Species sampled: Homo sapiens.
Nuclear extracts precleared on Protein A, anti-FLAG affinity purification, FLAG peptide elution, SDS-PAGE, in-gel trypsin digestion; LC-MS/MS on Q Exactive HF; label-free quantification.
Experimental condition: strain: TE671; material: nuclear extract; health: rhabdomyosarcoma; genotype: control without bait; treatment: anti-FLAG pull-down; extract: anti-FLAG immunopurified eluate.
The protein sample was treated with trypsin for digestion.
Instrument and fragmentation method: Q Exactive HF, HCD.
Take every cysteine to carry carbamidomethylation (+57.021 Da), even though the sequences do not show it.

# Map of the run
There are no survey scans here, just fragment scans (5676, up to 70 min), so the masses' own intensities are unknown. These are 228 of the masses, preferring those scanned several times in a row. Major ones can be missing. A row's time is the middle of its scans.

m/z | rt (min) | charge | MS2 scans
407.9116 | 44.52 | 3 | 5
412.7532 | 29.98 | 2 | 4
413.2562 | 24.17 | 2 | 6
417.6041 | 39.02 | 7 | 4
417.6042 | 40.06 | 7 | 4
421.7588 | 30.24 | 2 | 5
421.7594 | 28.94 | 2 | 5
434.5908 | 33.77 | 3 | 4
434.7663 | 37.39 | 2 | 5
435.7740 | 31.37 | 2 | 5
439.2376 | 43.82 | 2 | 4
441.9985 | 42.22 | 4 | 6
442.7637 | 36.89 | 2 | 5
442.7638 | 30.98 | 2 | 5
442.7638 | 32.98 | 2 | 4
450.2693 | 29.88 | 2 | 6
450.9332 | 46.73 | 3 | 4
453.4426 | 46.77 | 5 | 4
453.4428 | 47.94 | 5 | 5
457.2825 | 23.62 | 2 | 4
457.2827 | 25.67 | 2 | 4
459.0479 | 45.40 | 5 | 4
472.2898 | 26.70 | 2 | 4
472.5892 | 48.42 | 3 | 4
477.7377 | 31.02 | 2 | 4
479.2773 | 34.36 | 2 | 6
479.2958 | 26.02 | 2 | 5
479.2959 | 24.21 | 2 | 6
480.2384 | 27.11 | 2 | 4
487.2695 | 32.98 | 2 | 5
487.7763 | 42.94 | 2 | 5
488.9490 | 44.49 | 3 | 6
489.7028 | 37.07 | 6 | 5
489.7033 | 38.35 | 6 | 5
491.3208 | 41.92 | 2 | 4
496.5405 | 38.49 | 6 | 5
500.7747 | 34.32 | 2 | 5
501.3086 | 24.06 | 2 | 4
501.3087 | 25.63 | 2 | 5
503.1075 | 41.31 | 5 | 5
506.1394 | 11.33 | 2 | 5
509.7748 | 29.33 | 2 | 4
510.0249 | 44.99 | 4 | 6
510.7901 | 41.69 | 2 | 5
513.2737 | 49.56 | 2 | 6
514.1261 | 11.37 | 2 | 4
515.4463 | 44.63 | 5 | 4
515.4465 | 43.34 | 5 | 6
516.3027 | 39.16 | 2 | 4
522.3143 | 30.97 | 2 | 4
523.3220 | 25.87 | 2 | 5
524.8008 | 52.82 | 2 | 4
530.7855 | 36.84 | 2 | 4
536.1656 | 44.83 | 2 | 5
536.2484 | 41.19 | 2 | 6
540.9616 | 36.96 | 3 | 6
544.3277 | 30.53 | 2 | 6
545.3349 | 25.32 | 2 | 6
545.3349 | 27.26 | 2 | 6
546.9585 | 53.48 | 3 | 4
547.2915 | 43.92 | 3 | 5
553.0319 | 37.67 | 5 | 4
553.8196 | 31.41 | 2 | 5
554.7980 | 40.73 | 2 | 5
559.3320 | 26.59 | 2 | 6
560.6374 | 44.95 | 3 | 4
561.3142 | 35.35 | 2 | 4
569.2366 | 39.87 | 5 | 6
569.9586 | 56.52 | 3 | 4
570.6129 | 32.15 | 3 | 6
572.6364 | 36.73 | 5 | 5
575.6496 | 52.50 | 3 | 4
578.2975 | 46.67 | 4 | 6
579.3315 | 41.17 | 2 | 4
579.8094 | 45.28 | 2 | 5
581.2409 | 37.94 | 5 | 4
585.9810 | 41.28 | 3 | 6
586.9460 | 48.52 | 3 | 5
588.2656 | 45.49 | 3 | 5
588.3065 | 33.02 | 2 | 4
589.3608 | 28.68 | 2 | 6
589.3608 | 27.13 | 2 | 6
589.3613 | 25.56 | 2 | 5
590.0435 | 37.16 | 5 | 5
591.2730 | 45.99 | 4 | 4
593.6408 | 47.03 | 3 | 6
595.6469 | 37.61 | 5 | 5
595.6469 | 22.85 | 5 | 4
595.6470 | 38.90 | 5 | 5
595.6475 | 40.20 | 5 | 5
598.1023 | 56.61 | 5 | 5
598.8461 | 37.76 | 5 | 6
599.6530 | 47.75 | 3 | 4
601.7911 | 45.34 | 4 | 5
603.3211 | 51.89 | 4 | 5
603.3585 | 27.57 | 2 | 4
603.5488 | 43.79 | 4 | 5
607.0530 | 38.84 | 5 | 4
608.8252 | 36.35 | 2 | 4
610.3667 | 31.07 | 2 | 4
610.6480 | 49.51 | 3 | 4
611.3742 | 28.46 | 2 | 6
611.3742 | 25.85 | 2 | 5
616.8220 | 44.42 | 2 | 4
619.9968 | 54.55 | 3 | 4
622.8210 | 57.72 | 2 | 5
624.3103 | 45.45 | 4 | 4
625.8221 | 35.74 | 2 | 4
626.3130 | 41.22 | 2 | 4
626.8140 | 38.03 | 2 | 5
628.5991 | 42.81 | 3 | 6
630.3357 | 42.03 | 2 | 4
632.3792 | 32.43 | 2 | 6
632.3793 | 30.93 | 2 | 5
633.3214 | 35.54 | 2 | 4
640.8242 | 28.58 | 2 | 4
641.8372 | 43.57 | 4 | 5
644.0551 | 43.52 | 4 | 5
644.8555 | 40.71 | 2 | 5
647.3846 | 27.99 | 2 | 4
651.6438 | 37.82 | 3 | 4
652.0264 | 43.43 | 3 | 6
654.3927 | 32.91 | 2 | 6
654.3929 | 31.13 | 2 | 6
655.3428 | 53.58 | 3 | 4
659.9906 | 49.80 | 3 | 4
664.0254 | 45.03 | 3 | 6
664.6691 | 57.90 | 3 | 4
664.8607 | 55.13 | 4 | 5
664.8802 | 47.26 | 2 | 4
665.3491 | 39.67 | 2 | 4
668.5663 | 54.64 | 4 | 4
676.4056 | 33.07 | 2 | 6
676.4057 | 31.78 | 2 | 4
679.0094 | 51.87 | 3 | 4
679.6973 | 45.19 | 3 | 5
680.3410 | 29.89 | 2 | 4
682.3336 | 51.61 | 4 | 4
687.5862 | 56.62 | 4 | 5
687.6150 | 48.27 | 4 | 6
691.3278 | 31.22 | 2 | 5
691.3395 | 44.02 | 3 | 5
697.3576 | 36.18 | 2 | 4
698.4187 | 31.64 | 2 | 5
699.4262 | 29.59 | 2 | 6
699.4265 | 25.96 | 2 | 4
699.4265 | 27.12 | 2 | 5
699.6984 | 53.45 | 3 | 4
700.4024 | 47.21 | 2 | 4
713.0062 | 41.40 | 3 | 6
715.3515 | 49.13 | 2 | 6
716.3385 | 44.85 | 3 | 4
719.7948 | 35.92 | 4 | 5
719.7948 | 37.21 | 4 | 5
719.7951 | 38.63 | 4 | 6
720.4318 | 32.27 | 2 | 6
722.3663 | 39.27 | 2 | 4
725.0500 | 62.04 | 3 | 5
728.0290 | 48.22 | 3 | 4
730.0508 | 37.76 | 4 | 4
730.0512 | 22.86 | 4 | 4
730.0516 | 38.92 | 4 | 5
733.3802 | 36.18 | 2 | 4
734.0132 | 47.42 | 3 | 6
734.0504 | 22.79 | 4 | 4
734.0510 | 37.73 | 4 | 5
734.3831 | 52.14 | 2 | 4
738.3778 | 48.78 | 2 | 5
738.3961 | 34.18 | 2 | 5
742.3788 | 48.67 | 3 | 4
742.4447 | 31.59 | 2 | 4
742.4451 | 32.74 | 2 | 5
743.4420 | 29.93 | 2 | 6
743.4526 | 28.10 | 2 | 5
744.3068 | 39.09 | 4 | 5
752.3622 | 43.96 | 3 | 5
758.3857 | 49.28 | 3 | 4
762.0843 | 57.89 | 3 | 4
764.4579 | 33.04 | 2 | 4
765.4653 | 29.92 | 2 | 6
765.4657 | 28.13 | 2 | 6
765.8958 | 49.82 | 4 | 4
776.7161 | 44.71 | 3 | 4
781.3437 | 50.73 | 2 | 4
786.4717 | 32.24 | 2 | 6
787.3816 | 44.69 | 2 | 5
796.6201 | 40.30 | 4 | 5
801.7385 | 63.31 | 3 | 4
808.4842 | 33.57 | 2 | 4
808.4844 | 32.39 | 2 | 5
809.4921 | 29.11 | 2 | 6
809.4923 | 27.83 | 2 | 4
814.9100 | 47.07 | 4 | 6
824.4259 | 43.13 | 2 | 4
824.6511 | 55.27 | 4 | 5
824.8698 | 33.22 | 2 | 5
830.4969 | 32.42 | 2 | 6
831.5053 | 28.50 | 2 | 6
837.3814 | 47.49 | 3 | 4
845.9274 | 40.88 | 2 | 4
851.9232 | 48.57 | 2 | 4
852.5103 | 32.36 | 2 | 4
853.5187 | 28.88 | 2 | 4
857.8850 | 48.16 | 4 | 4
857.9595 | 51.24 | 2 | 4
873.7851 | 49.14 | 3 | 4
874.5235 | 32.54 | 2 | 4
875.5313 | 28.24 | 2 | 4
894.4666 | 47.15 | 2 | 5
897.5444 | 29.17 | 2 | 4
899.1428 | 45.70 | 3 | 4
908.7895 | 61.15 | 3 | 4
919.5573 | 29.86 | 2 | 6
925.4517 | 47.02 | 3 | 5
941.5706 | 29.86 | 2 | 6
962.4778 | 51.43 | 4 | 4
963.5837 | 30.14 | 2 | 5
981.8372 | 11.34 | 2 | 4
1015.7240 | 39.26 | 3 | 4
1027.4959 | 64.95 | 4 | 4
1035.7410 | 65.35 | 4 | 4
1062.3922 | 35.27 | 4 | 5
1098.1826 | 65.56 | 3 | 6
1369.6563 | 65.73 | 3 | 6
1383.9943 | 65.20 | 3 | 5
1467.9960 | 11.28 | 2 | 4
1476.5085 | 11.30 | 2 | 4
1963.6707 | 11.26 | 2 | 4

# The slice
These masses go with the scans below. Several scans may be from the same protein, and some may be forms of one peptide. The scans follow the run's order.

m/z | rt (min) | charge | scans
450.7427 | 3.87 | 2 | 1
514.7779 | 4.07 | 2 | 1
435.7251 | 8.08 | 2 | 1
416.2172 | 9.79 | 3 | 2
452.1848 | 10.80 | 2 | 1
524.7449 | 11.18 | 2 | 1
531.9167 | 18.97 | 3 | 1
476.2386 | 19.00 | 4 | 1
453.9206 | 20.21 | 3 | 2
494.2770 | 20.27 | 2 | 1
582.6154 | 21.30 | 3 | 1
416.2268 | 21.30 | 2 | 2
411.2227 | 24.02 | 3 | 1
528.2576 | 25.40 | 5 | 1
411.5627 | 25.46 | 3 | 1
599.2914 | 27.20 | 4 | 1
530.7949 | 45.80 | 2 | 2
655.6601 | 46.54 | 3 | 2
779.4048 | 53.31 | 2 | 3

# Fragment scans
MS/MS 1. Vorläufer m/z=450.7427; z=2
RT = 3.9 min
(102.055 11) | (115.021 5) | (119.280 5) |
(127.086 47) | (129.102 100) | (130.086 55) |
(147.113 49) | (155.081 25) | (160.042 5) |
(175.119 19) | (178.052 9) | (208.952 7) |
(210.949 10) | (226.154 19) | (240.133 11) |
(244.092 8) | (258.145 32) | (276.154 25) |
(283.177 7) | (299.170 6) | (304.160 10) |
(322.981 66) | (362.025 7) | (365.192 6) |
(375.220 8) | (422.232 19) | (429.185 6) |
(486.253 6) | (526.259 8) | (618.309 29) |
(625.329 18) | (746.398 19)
Sequences that fit:
1. GPKNEVEK: 99%
Protein: Vigilin (HDLBP, Q00341)
Peak labels:
immonium E: 102.06
a2: 127.09
y1-H2O: 129.10
y1-NH3: 130.09
y1: 147.11
b2: 155.08
internal PK: 226.15
internal NE: 244.09
y2-H2O: 258.15
y2: 276.15
b3: 283.18
b6-H2O²⁺: 304.16
y6-NH3²⁺: 365.19
y3: 375.22
y7²⁺: 422.23
y4-H2O: 486.25
b5: 526.26
y5: 618.31
b6: 625.33
y6: 746.40

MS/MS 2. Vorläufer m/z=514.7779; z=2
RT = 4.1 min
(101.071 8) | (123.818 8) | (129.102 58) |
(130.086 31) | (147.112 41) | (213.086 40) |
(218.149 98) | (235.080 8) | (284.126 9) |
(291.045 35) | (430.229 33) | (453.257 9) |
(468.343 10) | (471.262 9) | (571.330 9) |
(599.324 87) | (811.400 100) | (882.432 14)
Sequences that fit:
1. RAAATQPDAK: 90%
Protein: Staphylococcal nuclease domain-containing protein 1 (SND1, Q7KZF4)
Peak labels:
immonium Q: 101.07
y1-H2O: 129.10
y1-NH3: 130.09
y1: 147.11
internal PD: 213.09
y2: 218.15
y4: 430.23
b5-H2O: 453.26
b5: 471.26
a6: 571.33
b6: 599.32
b8: 811.40
b9: 882.43

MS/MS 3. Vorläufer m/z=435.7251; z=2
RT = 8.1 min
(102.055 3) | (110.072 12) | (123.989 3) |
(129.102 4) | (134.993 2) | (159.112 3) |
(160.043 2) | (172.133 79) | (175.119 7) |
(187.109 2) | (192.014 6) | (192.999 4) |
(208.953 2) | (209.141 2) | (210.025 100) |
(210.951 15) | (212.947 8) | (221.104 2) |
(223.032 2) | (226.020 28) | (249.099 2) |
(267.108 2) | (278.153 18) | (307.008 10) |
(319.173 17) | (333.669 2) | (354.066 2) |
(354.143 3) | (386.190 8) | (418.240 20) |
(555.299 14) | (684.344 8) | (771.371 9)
Sequences that fit:
1. VSEHVGSR: 99%
Protein: SWI/SNF complex subunit SMARCC1 (SMARCC1, Q92922) (or a close relative)
Peak labels:
immonium E: 102.06
immonium H: 110.07
a2: 159.11
y1: 175.12
b2: 187.11
y5²⁺: 278.15
y3: 319.17
y6-H2O²⁺: 333.67
y7²⁺: 386.19
y4: 418.24
y5: 555.30
y6: 684.34
y7: 771.37

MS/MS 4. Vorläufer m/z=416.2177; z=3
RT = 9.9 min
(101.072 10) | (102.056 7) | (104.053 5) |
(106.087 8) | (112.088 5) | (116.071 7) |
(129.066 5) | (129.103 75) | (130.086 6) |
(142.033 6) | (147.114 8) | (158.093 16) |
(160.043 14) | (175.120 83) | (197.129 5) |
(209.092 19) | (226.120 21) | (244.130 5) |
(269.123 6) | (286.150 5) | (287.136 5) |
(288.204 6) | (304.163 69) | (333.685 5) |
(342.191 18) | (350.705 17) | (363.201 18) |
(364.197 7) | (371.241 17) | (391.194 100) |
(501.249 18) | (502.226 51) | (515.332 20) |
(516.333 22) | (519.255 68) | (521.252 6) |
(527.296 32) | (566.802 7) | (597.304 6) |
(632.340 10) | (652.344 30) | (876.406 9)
Sequences that fit:
1. NKKDELQSER: 99%
Protein: Structural maintenance of chromosomes protein 3 (SMC3, Q9UQE7)
Peak labels:
immonium Q: 101.07
immonium E: 102.06
immonium R-NH3: 112.09
y1-NH3: 158.09
y1: 175.12
b2-NH3: 226.12
internal KD: 244.13
y2-H2O: 286.15
y2-NH3: 287.14
y2: 304.16
b3: 371.24
y3: 391.19
y4-H2O: 501.25
y4-NH3: 502.23
y4: 519.26
y9²⁺: 566.80
b5-H2O: 597.30
y5: 632.34
y7: 876.41

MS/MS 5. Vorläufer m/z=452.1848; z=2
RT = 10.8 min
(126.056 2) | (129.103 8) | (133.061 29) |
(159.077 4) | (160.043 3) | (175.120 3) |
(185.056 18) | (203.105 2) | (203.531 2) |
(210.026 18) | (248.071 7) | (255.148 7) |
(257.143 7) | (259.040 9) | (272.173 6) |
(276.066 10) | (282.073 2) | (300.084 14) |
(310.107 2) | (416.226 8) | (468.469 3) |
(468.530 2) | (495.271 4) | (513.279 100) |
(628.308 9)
Sequences that fit:
1. DCDPGSPR: 99%
Protein: Vigilin (HDLBP, Q00341)
Peak labels:
y1: 175.12
a2: 248.07
y2-NH3: 255.15
y5²⁺: 257.14
y2: 272.17
b2: 276.07
y4: 416.23
y5-H2O: 495.27
y5: 513.28
y6: 628.31

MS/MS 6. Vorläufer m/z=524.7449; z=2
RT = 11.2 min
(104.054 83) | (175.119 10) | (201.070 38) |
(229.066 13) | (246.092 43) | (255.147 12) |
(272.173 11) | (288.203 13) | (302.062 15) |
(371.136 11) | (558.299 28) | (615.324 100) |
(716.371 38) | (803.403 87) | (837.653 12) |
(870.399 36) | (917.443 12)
Sequences that fit:
1. MNSTGGQTPR: 99%
Protein: Protein IWS1 homolog (IWS1, Q96ST2)
Peak labels:
immonium M: 104.05
y1: 175.12
b2-NH3: 229.07
b2: 246.09
y2-NH3: 255.15
y2: 272.17
y5: 558.30
y6: 615.32
y7: 716.37
y8: 803.40
y9: 917.44

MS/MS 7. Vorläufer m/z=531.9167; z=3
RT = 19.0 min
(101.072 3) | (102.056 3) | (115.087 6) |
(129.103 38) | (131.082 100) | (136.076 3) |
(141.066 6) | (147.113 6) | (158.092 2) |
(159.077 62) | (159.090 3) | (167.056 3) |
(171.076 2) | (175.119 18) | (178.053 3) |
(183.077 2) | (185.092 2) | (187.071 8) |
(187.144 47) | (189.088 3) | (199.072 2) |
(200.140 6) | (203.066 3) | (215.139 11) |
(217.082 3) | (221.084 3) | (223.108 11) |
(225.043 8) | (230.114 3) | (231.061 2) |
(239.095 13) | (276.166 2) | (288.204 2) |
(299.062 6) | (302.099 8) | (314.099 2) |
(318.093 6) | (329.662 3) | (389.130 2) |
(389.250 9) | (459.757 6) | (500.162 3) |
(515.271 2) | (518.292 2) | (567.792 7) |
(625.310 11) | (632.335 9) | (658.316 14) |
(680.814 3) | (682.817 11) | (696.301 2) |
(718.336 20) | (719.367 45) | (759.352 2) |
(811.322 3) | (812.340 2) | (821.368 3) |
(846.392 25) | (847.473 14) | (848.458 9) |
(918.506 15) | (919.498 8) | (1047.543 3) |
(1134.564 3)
Sequences that fit:
1. SAADDSEAKSNELTR: 99%
Protein: Nucleoprotein TPR (TPR, P12270)
Peak labels:
immonium E: 102.06
a2: 131.08
b2-H2O: 141.07
y1-NH3: 158.09
b2: 159.08
y1: 175.12
internal AD: 187.07
internal LT-CO: 187.14
internal SE-CO: 189.09
internal SE-H2O: 199.07
internal AK: 200.14
internal DS: 203.07
internal LT: 215.14
internal SE: 217.08
b3: 230.11
internal DD: 231.06
y2: 276.17
internal ADD: 302.10
internal DDS: 318.09
internal ADDS: 389.13
y3: 389.25
y8²⁺: 459.76
y9-H2O²⁺: 515.27
y4: 518.29
y10²⁺: 567.79
y11²⁺: 625.31
y5: 632.34
y12²⁺: 682.82
y13²⁺: 718.34
y6: 719.37
y8: 918.51
y9: 1047.54

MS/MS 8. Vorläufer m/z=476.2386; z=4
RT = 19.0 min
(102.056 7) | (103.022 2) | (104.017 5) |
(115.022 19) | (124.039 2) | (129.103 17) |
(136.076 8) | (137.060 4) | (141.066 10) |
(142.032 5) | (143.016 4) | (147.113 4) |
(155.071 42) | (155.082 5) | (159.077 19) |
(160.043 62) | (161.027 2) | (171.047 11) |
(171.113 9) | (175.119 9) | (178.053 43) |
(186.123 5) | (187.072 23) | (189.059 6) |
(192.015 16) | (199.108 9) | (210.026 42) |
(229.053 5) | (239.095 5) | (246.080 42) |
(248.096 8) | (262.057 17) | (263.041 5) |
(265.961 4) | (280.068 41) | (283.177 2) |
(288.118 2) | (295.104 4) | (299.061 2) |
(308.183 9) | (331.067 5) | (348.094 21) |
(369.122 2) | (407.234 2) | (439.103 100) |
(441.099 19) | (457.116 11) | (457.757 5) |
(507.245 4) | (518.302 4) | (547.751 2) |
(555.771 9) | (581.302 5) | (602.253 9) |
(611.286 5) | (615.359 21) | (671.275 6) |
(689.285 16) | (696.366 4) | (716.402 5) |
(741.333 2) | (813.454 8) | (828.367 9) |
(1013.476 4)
Sequences that fit:
1. TDRGGDSIGETPTPGASKR: 90%
Protein: Splicing factor 3B subunit 1 (SF3B1, O75533)
Peak labels:
immonium E: 102.06
y1: 175.12
y6²⁺: 308.18
y8²⁺: 407.23
y9²⁺: 457.76
y5: 518.30
b6: 602.25
y6: 615.36
b7-H2O: 671.28
b7: 689.29
y7: 716.40
y8: 813.45

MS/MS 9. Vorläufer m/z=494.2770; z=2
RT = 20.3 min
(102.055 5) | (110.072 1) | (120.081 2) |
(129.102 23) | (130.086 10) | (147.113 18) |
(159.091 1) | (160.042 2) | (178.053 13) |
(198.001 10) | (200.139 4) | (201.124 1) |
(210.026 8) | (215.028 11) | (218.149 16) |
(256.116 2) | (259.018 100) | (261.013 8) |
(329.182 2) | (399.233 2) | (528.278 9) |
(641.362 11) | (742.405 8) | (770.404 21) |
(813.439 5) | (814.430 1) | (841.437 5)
Sequences that fit:
1. RLEELEAK: 99%
Protein: Eukaryotic translation initiation factor 5B (EIF5B, O60841)
Peak labels:
immonium E: 102.06
y1-H2O: 129.10
y1-NH3: 130.09
y1: 147.11
y2-H2O: 200.14
y2-NH3: 201.12
y2: 218.15
y3-H2O: 329.18
b3: 399.23
b4: 528.28
b5: 641.36
a6: 742.41
b6: 770.40
y7-H2O: 813.44
b7: 841.44

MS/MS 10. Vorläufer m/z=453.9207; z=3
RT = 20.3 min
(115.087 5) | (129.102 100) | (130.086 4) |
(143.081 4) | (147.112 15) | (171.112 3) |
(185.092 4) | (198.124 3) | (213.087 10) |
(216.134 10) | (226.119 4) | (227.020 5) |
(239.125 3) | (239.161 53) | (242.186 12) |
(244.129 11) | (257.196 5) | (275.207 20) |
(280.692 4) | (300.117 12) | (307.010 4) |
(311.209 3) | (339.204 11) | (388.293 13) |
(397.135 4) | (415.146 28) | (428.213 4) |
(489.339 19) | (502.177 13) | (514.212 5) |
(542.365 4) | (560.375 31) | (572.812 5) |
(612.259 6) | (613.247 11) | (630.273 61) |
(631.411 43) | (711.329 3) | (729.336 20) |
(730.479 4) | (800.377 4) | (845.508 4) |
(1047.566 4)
Sequences that fit:
1. KSPDSDVAATLKK: 99%
Protein: Eukaryotic translation initiation factor 5B (EIF5B, O60841)
Peak labels:
internal AA-CO: 115.09
y1-H2O: 129.10
y1-NH3: 130.09
internal AA: 143.08
y1: 147.11
internal VA: 171.11
internal SP: 185.09
b2-H2O: 198.12
internal PD: 213.09
b2: 216.13
internal AAT-H2O: 226.12
internal LK: 242.19
internal AAT: 244.13
y2-H2O: 257.20
y2: 275.21
y5²⁺: 280.69
internal SPD: 300.12
y3: 388.29
internal PDSD: 415.15
b4: 428.21
y4: 489.34
internal PDSDV: 514.21
y5-H2O: 542.37
y5: 560.38
y11²⁺: 572.81
b6-H2O: 612.26
b6-NH3: 613.25
b6: 630.27
y6: 631.41
b7-H2O: 711.33
b7: 729.34
y7: 730.48
b8: 800.38
y8: 845.51
y10: 1047.57

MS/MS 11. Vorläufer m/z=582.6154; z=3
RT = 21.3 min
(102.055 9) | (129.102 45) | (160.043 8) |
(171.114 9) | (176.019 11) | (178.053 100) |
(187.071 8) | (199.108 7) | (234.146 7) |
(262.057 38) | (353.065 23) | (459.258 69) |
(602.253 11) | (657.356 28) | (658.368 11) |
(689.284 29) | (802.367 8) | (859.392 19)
Relative to scan 8, the neutral mass is about 156.10 Da lighter. The peaks in common include that scan's b6 and b7. Shifted by that mass: scan 8's y6 to 459.26 (y5 here), y8 to 657.36 (y7 here).
Sequences that fit:
1. TDRGGDSIGETPTPGASK: 90%
Protein: Splicing factor 3B subunit 1 (SF3B1, O75533)
Peak labels:
immonium E: 102.06
y1-H2O: 129.10
y2: 234.15
y5: 459.26
b6: 602.25
y7: 657.36
b7: 689.28
b8: 802.37
b9: 859.39

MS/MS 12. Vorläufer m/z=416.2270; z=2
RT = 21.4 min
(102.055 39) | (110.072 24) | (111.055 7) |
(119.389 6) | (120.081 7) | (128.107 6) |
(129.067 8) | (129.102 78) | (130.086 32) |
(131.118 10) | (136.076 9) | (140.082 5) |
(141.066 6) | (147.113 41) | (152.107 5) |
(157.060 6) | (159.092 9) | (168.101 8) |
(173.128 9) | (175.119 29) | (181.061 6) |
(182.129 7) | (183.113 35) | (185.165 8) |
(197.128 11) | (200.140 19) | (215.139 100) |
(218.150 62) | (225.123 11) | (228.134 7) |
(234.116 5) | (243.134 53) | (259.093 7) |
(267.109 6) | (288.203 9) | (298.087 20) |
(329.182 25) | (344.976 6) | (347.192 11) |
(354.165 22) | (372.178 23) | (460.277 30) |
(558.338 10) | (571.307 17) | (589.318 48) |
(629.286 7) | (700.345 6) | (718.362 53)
Compared with scan 9, this peptide measures about 156.10 Da lighter. The peaks in common include that scan's y1 and y2. Shifted by that mass: scan 9's b3 to 243.13 (b2 here), b4 to 372.18 (b3 here).
Sequences that fit:
1. LEELEAK: 99%
Protein: Eukaryotic translation initiation factor 5B (EIF5B, O60841) (or a close relative)
Peak labels:
immonium E: 102.06
y1-H2O: 129.10
y1-NH3: 130.09
y1: 147.11
y2-H2O: 200.14
a2: 215.14
y2: 218.15
b2-H2O: 225.12
b2: 243.13
internal EE: 259.09
y3-H2O: 329.18
y3: 347.19
b3-H2O: 354.17
b3: 372.18
y4: 460.28
y5-H2O: 571.31
y5: 589.32
y6-H2O: 700.35
y6: 718.36

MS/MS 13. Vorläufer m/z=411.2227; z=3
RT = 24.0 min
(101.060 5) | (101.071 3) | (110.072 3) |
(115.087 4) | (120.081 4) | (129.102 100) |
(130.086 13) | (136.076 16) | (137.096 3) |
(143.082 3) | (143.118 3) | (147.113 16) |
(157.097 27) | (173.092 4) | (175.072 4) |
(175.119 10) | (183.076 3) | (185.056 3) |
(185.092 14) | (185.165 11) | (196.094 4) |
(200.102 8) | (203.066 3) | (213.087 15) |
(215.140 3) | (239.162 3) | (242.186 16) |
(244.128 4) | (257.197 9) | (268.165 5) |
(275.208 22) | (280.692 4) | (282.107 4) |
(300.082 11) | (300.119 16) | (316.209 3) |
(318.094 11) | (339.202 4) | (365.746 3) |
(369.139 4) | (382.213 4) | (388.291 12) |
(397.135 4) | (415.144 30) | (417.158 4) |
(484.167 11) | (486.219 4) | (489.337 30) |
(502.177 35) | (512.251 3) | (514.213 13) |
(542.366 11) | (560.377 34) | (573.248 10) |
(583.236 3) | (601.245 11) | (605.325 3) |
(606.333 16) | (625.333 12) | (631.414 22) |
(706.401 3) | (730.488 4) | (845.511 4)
Relative to scan 10, this peptide measures about 128.09 Da lighter. Shared peaks include scan 10's y2, y3, y4, y5, y5²⁺, y6, y7 and y8. Shifted by that mass: that scan's b4 to 300.12 (b3 here), b6 to 502.18 (b5 here), b7 to 601.25 (b6 here).
Sequences that fit:
1. SPDSDVAATLKK: 99%
Protein: Eukaryotic translation initiation factor 5B (EIF5B, O60841)
Peak labels:
internal AA-CO: 115.09
y1-H2O: 129.10
y1-NH3: 130.09
internal AA: 143.08
y1: 147.11
a2: 157.10
internal AT: 173.09
internal DS-CO: 175.07
internal DS-H2O: 185.06
b2: 185.09
internal DS: 203.07
internal PD: 213.09
internal TL: 215.14
internal LK: 242.19
internal AAT: 244.13
y2-H2O: 257.20
y2: 275.21
y5²⁺: 280.69
b3-H2O: 282.11
internal DSD-H2O: 300.08
b3: 300.12
y6²⁺: 316.21
internal DSD: 318.09
y7²⁺: 365.75
b4-H2O: 369.14
y11³⁺: 382.21
y3: 388.29
internal PDSD: 415.14
internal DSDV: 417.16
b5-H2O: 484.17
y4: 489.34
b5: 502.18
internal PDSDV: 514.21
y5-H2O: 542.37
y5: 560.38
a6: 573.25
b6-H2O: 583.24
b6: 601.25
y6: 631.41
y7: 730.49
y8: 845.51

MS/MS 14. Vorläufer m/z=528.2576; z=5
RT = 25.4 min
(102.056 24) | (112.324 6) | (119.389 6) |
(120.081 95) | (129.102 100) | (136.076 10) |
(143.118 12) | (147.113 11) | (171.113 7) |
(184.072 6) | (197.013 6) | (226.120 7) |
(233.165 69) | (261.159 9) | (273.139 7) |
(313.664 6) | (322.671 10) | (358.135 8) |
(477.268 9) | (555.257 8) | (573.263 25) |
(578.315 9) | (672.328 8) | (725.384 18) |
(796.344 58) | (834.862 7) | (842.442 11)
Sequences that fit:
1. ADRETVAVKPTENNEEEFTSKDK: 90%
Protein: Eukaryotic translation initiation factor 5B (EIF5B, O60841)
Peak labels:
immonium E: 102.06
immonium F: 120.08
y1-H2O: 129.10
y1: 147.11
internal ENN: 358.14
y4: 477.27
b5-H2O: 555.26
b5: 573.26
y5: 578.32
b6: 672.33
y6: 725.38
b8: 842.44

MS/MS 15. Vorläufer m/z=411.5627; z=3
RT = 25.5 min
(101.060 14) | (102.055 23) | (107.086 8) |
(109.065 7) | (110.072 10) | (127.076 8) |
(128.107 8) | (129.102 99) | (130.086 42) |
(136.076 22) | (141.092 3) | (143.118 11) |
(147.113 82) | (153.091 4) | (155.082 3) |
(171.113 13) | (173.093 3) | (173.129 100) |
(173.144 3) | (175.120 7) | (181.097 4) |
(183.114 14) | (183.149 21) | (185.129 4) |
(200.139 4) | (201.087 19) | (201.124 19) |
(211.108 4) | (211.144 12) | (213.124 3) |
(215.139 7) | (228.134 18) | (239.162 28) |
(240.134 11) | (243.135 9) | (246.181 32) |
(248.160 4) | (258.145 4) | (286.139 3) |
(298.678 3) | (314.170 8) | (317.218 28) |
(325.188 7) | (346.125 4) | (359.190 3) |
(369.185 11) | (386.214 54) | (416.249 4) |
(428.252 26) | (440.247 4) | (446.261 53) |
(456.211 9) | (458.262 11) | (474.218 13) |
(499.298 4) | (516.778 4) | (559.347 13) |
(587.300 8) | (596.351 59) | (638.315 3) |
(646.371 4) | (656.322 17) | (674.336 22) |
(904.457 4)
Sequences that fit:
1. TTLDDKLLGEK: 85%
Protein: Phosducin-like protein (PDCL, Q13371)
Peak labels:
immonium E: 102.06
y1-H2O: 129.10
y1-NH3: 130.09
y1: 147.11
y2-H2O: 258.15
y4-H2O: 428.25
y4: 446.26
y5: 559.35
b6-H2O: 656.32
b6: 674.34
Likely interfering peptide: INPLPGGR, charge 2, m/z 412.24; its peaks: y1 175.12, b2 228.13, b3 325.19, y4 386.21, y5 499.30, y6 596.35

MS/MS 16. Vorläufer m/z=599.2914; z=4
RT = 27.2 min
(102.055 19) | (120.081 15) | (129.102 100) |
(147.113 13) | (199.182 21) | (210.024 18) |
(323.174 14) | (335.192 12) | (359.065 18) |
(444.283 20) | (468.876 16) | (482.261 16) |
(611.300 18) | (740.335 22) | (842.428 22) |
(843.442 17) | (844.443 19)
Relative to scan 14, the neutral mass is about 243.12 Da lighter. Shared peaks include that scan's b8 and y1. Shifted by that mass: scan 14's y5 to 335.19 (y3 here), y6 to 482.26 (y4 here).
Sequences that fit:
1. ADRETVAVKPTENNEEEFTSK: 90%
Protein: Eukaryotic translation initiation factor 5B (EIF5B, O60841)
Peak labels:
immonium E: 102.06
immonium F: 120.08
y1-H2O: 129.10
y1: 147.11
y3: 335.19
y4: 482.26
y5: 611.30
y6: 740.34
b8: 842.43

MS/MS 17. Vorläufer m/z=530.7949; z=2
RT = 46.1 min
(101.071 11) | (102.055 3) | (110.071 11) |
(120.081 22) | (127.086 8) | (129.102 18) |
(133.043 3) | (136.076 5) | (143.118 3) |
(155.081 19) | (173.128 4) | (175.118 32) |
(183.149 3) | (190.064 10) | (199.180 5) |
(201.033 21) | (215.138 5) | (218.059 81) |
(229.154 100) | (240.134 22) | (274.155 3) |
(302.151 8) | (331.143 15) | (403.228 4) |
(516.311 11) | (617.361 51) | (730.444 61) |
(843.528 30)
Sequences that fit:
1. GCILTLVER: 99%
Protein: Eukaryotic translation initiation factor 3 subunit C (EIF3C, Q99613) (or a close relative)
Peak labels:
immonium E: 102.06
immonium C(cam): 133.04
y1: 175.12
a2: 190.06
internal LT: 215.14
b2: 218.06
b3: 331.14
y3: 403.23
y4: 516.31
y5: 617.36
y6: 730.44
y7: 843.53

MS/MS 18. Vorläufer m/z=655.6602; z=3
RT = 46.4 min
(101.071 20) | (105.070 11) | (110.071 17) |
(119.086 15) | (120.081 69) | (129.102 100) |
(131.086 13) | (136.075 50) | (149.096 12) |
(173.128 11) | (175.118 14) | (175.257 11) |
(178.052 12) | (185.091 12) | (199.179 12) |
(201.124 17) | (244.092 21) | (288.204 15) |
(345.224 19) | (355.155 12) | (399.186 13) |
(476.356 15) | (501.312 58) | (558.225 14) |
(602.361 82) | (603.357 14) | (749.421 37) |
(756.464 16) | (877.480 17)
Sequences that fit:
1. GSGSQSSVPSVDQFTGVGIR: 90%
Protein: Structural maintenance of chromosomes protein 3 (SMC3, Q9UQE7)
Peak labels:
immonium Q: 101.07
immonium F: 120.08
y1: 175.12
internal PS: 185.09
internal DQ: 244.09
y2: 288.20
y3: 345.22
internal PSVD: 399.19
y5: 501.31
y6: 602.36
y7: 749.42
y8: 877.48

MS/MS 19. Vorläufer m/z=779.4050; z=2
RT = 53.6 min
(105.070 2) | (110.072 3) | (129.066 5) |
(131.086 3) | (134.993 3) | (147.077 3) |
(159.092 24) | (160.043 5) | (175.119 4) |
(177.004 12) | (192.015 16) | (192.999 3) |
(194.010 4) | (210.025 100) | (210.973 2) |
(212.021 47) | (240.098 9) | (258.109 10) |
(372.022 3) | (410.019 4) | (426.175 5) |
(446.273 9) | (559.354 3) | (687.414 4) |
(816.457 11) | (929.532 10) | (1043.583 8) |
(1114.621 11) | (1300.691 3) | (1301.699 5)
Sequences that fit:
1. EQWANLEQLSAIR: 99%
Protein: Spectrin beta chain, non-erythrocytic 1 (SPTBN1, Q01082)
Peak labels:
immonium W: 159.09
y1: 175.12
b2-H2O: 240.10
b2: 258.11
b3-H2O: 426.18
y4: 446.27
y5: 559.35
y6: 687.41
y7: 816.46
y8: 929.53
y9: 1043.58
y10: 1114.62
y11: 1300.69

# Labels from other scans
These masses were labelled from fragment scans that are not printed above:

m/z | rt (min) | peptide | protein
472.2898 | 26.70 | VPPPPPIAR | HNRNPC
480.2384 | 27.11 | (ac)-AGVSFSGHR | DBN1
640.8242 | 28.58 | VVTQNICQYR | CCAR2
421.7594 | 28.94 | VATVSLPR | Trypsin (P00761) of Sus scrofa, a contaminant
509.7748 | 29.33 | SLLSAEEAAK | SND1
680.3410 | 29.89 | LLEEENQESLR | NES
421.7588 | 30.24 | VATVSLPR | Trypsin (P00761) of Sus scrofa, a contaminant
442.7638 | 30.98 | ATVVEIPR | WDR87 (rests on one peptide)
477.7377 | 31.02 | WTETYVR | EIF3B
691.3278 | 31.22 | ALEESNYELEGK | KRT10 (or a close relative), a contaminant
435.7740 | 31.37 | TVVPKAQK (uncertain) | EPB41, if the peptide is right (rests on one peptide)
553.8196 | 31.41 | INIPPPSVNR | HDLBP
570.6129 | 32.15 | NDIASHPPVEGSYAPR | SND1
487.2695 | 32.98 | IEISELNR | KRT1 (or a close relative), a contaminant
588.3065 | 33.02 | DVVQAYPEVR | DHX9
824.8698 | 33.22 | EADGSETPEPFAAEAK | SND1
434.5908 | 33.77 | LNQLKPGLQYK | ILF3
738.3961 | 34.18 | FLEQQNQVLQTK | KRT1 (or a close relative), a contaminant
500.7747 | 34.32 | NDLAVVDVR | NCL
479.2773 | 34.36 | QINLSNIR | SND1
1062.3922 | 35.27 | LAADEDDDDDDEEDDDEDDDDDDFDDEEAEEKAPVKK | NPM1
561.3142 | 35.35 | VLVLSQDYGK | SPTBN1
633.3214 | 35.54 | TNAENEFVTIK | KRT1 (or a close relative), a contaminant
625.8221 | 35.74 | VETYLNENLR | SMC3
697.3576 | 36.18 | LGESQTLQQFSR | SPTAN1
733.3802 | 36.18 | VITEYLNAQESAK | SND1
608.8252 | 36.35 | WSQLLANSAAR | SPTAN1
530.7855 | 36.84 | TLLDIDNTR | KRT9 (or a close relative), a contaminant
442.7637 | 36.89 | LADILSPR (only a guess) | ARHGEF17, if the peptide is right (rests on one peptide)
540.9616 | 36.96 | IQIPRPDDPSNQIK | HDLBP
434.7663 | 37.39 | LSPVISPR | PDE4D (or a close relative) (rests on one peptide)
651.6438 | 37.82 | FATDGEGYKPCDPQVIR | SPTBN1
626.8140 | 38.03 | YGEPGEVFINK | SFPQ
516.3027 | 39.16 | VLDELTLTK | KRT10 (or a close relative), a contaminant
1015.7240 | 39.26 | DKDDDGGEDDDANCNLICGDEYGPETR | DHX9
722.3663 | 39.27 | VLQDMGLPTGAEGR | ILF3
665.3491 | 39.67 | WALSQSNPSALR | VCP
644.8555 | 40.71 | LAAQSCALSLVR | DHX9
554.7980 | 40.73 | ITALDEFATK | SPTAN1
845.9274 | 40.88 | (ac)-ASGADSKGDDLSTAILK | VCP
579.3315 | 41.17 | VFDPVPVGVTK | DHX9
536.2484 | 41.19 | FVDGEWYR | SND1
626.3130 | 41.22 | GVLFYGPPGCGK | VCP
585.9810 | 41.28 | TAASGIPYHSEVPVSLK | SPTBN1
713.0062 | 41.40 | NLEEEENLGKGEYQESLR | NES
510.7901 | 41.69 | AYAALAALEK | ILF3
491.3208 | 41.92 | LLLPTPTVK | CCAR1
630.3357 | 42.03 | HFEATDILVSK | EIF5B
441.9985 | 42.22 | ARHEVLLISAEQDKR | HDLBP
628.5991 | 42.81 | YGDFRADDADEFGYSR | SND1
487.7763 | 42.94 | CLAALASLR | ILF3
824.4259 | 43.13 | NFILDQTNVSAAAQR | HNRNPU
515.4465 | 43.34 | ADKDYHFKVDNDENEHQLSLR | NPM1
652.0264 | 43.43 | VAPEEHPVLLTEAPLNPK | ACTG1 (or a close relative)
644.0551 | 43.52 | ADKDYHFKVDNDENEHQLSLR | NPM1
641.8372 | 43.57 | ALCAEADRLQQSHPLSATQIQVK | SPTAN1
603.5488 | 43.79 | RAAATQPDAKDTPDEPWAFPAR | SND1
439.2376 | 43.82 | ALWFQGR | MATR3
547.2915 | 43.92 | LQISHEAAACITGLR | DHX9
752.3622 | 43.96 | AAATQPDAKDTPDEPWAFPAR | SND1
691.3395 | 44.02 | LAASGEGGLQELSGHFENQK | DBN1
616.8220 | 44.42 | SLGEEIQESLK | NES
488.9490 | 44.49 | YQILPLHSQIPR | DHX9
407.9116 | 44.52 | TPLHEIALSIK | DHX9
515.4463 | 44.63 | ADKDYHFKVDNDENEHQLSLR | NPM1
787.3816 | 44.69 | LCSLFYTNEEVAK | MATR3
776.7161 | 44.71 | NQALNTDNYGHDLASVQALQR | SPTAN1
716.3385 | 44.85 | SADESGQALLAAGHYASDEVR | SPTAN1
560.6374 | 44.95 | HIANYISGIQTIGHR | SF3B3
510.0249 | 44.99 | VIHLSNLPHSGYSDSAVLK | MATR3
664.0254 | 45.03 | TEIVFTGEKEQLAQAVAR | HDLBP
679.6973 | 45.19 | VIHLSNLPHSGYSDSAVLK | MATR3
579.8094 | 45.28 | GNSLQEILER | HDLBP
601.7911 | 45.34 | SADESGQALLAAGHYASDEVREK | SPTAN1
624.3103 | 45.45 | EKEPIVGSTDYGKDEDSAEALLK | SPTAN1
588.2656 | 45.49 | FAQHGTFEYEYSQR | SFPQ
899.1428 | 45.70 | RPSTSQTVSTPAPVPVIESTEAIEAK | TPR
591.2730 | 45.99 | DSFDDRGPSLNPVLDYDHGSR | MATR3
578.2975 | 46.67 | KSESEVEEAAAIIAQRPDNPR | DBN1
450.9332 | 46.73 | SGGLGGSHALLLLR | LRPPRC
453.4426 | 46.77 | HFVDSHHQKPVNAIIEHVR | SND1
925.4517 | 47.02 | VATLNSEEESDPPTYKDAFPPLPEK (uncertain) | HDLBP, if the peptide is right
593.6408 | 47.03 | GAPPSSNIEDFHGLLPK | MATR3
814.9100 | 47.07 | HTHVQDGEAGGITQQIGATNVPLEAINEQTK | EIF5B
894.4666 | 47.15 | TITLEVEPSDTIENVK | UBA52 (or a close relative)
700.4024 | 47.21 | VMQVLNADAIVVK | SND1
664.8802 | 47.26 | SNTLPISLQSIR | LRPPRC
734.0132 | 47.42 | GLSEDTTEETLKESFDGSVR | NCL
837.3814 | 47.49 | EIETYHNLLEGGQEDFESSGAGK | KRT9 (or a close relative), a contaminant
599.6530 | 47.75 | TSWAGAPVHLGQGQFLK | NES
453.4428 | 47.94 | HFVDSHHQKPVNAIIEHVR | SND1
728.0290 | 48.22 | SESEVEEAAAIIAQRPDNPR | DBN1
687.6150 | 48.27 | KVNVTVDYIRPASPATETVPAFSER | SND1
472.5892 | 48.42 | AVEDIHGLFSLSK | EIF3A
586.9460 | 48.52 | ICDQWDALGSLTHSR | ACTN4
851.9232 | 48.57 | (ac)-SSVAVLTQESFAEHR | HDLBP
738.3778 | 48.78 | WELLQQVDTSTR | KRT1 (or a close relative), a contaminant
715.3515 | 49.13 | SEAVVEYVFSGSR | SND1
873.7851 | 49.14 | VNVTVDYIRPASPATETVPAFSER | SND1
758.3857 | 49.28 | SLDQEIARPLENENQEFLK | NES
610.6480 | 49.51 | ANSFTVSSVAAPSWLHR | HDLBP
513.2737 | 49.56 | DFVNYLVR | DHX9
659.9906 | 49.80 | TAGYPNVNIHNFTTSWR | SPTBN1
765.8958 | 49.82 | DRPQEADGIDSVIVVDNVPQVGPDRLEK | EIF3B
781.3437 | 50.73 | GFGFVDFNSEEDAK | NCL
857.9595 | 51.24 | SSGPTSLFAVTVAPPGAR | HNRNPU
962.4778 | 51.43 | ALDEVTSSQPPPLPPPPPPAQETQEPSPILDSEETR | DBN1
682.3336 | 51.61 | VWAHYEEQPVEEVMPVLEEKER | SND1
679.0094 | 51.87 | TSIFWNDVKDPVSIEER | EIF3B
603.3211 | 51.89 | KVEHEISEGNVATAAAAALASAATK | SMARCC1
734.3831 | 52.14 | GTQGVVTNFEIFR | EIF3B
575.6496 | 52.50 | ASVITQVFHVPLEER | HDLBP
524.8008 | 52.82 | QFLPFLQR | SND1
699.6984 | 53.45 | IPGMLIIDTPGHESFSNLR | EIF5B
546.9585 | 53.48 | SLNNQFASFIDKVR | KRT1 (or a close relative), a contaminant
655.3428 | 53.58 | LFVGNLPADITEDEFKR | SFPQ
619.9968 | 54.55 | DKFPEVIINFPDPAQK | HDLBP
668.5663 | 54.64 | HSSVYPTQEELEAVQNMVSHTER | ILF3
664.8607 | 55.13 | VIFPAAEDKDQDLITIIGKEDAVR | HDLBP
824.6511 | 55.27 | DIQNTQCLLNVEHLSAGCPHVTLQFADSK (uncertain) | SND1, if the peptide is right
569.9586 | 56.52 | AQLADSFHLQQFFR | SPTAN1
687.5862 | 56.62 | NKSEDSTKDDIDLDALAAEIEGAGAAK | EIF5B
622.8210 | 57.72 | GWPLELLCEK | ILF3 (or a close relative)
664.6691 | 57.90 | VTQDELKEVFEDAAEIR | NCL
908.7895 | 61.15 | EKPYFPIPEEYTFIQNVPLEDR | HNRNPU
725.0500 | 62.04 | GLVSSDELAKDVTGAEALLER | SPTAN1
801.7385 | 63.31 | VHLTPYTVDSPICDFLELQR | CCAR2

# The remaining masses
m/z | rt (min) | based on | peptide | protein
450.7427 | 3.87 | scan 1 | GPKNEVEK | HDLBP
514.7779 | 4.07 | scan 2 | RAAATQPDAK | SND1
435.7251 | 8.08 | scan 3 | VSEHVGSR | SMARCC1 (or a close relative)
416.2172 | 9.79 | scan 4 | NKKDELQSER | SMC3
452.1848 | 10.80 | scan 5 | DCDPGSPR | HDLBP
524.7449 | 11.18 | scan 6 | MNSTGGQTPR | IWS1
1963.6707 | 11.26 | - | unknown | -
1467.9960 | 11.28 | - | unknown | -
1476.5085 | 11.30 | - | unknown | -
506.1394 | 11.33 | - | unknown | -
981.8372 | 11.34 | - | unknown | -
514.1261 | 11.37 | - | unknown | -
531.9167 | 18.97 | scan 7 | SAADDSEAKSNELTR | TPR
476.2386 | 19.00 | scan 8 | TDRGGDSIGETPTPGASKR | SF3B1
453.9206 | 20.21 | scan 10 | KSPDSDVAATLKK | EIF5B
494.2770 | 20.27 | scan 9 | RLEELEAK | EIF5B
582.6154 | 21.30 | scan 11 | TDRGGDSIGETPTPGASK | SF3B1
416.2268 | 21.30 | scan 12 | LEELEAK | EIF5B (or a close relative)
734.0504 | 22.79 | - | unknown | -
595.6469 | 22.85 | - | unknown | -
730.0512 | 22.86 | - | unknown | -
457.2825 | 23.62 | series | likely an ethoxylated polymer, in a series with steps of C2H4O | -
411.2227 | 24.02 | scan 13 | SPDSDVAATLKK | EIF5B
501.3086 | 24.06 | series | likely an ethoxylated polymer, in a series with steps of C2H4O | -
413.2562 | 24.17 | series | likely an ethoxylated polymer, in a series with steps of C2H4O | -
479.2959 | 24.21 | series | likely an ethoxylated polymer, in a series with steps of C2H4O | -
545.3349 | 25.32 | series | likely an ethoxylated polymer, in a series with steps of C2H4O | -
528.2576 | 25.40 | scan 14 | ADRETVAVKPTENNEEEFTSKDK | EIF5B
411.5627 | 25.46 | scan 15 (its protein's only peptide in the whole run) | TTLDDKLLGEK | PDCL (rests on one peptide)
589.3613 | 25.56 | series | likely an ethoxylated polymer, in a series with steps of C2H4O | -
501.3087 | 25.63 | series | likely an ethoxylated polymer, in a series with steps of C2H4O | -
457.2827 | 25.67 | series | likely an ethoxylated polymer, in a series with steps of C2H4O | -
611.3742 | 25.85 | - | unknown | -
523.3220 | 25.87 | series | likely an ethoxylated polymer, in a series with steps of C2H4O | -
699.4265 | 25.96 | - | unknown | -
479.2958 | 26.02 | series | likely an ethoxylated polymer, in a series with steps of C2H4O | -
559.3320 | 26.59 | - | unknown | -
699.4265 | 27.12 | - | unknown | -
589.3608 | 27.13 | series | likely an ethoxylated polymer, in a series with steps of C2H4O | -
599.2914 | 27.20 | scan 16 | ADRETVAVKPTENNEEEFTSK | EIF5B
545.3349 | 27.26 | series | likely an ethoxylated polymer, in a series with steps of C2H4O | -
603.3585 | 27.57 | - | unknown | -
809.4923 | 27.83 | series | likely an ethoxylated polymer, in a series with steps of C2H4O | -
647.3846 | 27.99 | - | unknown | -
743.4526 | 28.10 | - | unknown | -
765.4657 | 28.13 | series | likely an ethoxylated polymer, in a series with steps of C2H4O | -
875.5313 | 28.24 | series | likely an ethoxylated polymer, in a series with steps of C2H4O | -
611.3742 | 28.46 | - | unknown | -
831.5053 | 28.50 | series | likely an ethoxylated polymer, in a series with steps of C2H4O | -
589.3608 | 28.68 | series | likely an ethoxylated polymer, in a series with steps of C2H4O | -
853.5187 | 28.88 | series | likely an ethoxylated polymer, in a series with steps of C2H4O | -
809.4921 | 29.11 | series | likely an ethoxylated polymer, in a series with steps of C2H4O | -
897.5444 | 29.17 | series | likely an ethoxylated polymer, in a series with steps of C2H4O | -
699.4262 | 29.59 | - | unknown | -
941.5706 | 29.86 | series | likely an ethoxylated polymer, in a series with steps of C2H4O | -
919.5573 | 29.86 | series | likely an ethoxylated polymer, in a series with steps of C2H4O | -
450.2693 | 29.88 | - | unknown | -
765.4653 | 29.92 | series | likely an ethoxylated polymer, in a series with steps of C2H4O | -
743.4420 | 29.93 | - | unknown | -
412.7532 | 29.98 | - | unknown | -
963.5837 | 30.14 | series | likely an ethoxylated polymer, in a series with steps of C2H4O | -
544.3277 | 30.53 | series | likely an ethoxylated polymer, in a series with steps of C2H4O | -
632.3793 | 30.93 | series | likely an ethoxylated polymer, in a series with steps of C2H4O | -
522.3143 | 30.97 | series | likely an ethoxylated polymer, in a series with steps of C2H4O | -
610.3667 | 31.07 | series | likely an ethoxylated polymer, in a series with steps of C2H4O | -
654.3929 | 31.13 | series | likely an ethoxylated polymer, in a series with steps of C2H4O | -
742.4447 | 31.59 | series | likely an ethoxylated polymer, in a series with steps of C2H4O | -
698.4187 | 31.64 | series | likely an ethoxylated polymer, in a series with steps of C2H4O | -
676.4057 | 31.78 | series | likely an ethoxylated polymer, in a series with steps of C2H4O | -
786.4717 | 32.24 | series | likely an ethoxylated polymer, in a series with steps of C2H4O | -
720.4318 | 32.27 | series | likely an ethoxylated polymer, in a series with steps of C2H4O | -
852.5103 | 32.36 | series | likely an ethoxylated polymer, in a series with steps of C2H4O | -
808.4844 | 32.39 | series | likely an ethoxylated polymer, in a series with steps of C2H4O | -
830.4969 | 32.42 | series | likely an ethoxylated polymer, in a series with steps of C2H4O | -
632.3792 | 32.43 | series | likely an ethoxylated polymer, in a series with steps of C2H4O | -
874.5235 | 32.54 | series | likely an ethoxylated polymer, in a series with steps of C2H4O | -
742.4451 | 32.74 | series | likely an ethoxylated polymer, in a series with steps of C2H4O | -
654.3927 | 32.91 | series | likely an ethoxylated polymer, in a series with steps of C2H4O | -
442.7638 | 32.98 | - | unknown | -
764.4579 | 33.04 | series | likely an ethoxylated polymer, in a series with steps of C2H4O | -
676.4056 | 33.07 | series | likely an ethoxylated polymer, in a series with steps of C2H4O | -
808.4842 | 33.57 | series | likely an ethoxylated polymer, in a series with steps of C2H4O | -
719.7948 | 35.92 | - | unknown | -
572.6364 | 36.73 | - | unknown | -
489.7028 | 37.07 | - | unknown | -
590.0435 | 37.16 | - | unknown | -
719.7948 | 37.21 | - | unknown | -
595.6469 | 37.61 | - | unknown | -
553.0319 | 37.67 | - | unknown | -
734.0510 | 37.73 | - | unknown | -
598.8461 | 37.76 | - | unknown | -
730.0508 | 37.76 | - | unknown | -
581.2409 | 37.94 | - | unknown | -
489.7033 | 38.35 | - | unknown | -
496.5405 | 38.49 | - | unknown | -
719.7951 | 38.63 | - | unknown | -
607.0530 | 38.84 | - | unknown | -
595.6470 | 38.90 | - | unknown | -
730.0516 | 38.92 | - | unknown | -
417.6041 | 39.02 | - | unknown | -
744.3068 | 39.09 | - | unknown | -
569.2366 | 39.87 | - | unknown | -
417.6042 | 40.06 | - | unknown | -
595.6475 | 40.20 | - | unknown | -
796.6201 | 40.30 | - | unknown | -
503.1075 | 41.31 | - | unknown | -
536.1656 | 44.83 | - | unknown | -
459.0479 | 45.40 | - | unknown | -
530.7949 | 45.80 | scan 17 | GCILTLVER | EIF3C (or a close relative)
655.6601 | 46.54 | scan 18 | GSGSQSSVPSVDQFTGVGIR | SMC3
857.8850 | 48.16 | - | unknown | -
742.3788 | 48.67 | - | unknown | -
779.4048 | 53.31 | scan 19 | EQWANLEQLSAIR | SPTBN1
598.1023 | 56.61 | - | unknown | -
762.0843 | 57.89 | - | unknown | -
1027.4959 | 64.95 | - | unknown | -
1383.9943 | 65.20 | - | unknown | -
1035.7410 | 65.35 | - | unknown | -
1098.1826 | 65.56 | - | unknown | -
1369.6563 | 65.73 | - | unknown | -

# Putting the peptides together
- Scans 1 and 5: 2 peptides of Vigilin (HDLBP, Q00341). These scans cover residues 558-565 and 939-946 of its 1268 residues.
- Scans 4 and 18: 2 peptides of Structural maintenance of chromosomes protein 3 (SMC3, Q9UQE7). These scans cover residues 460-469 and 1080-1099 of its 1217 residues.
- Scans 8 and 11: 2 peptides of Splicing factor 3B subunit 1 (SF3B1, O75533). These scans cover residues 316-334 of its 1304 residues.
- Scans 9, 10, 12, 13, 14 and 16: 6 peptides of Eukaryotic translation initiation factor 5B (EIF5B, O60841). These scans cover residues 74-96, 368-375 and 766-778 of its 1220 residues. 1 of the peptides could also come from a close relative.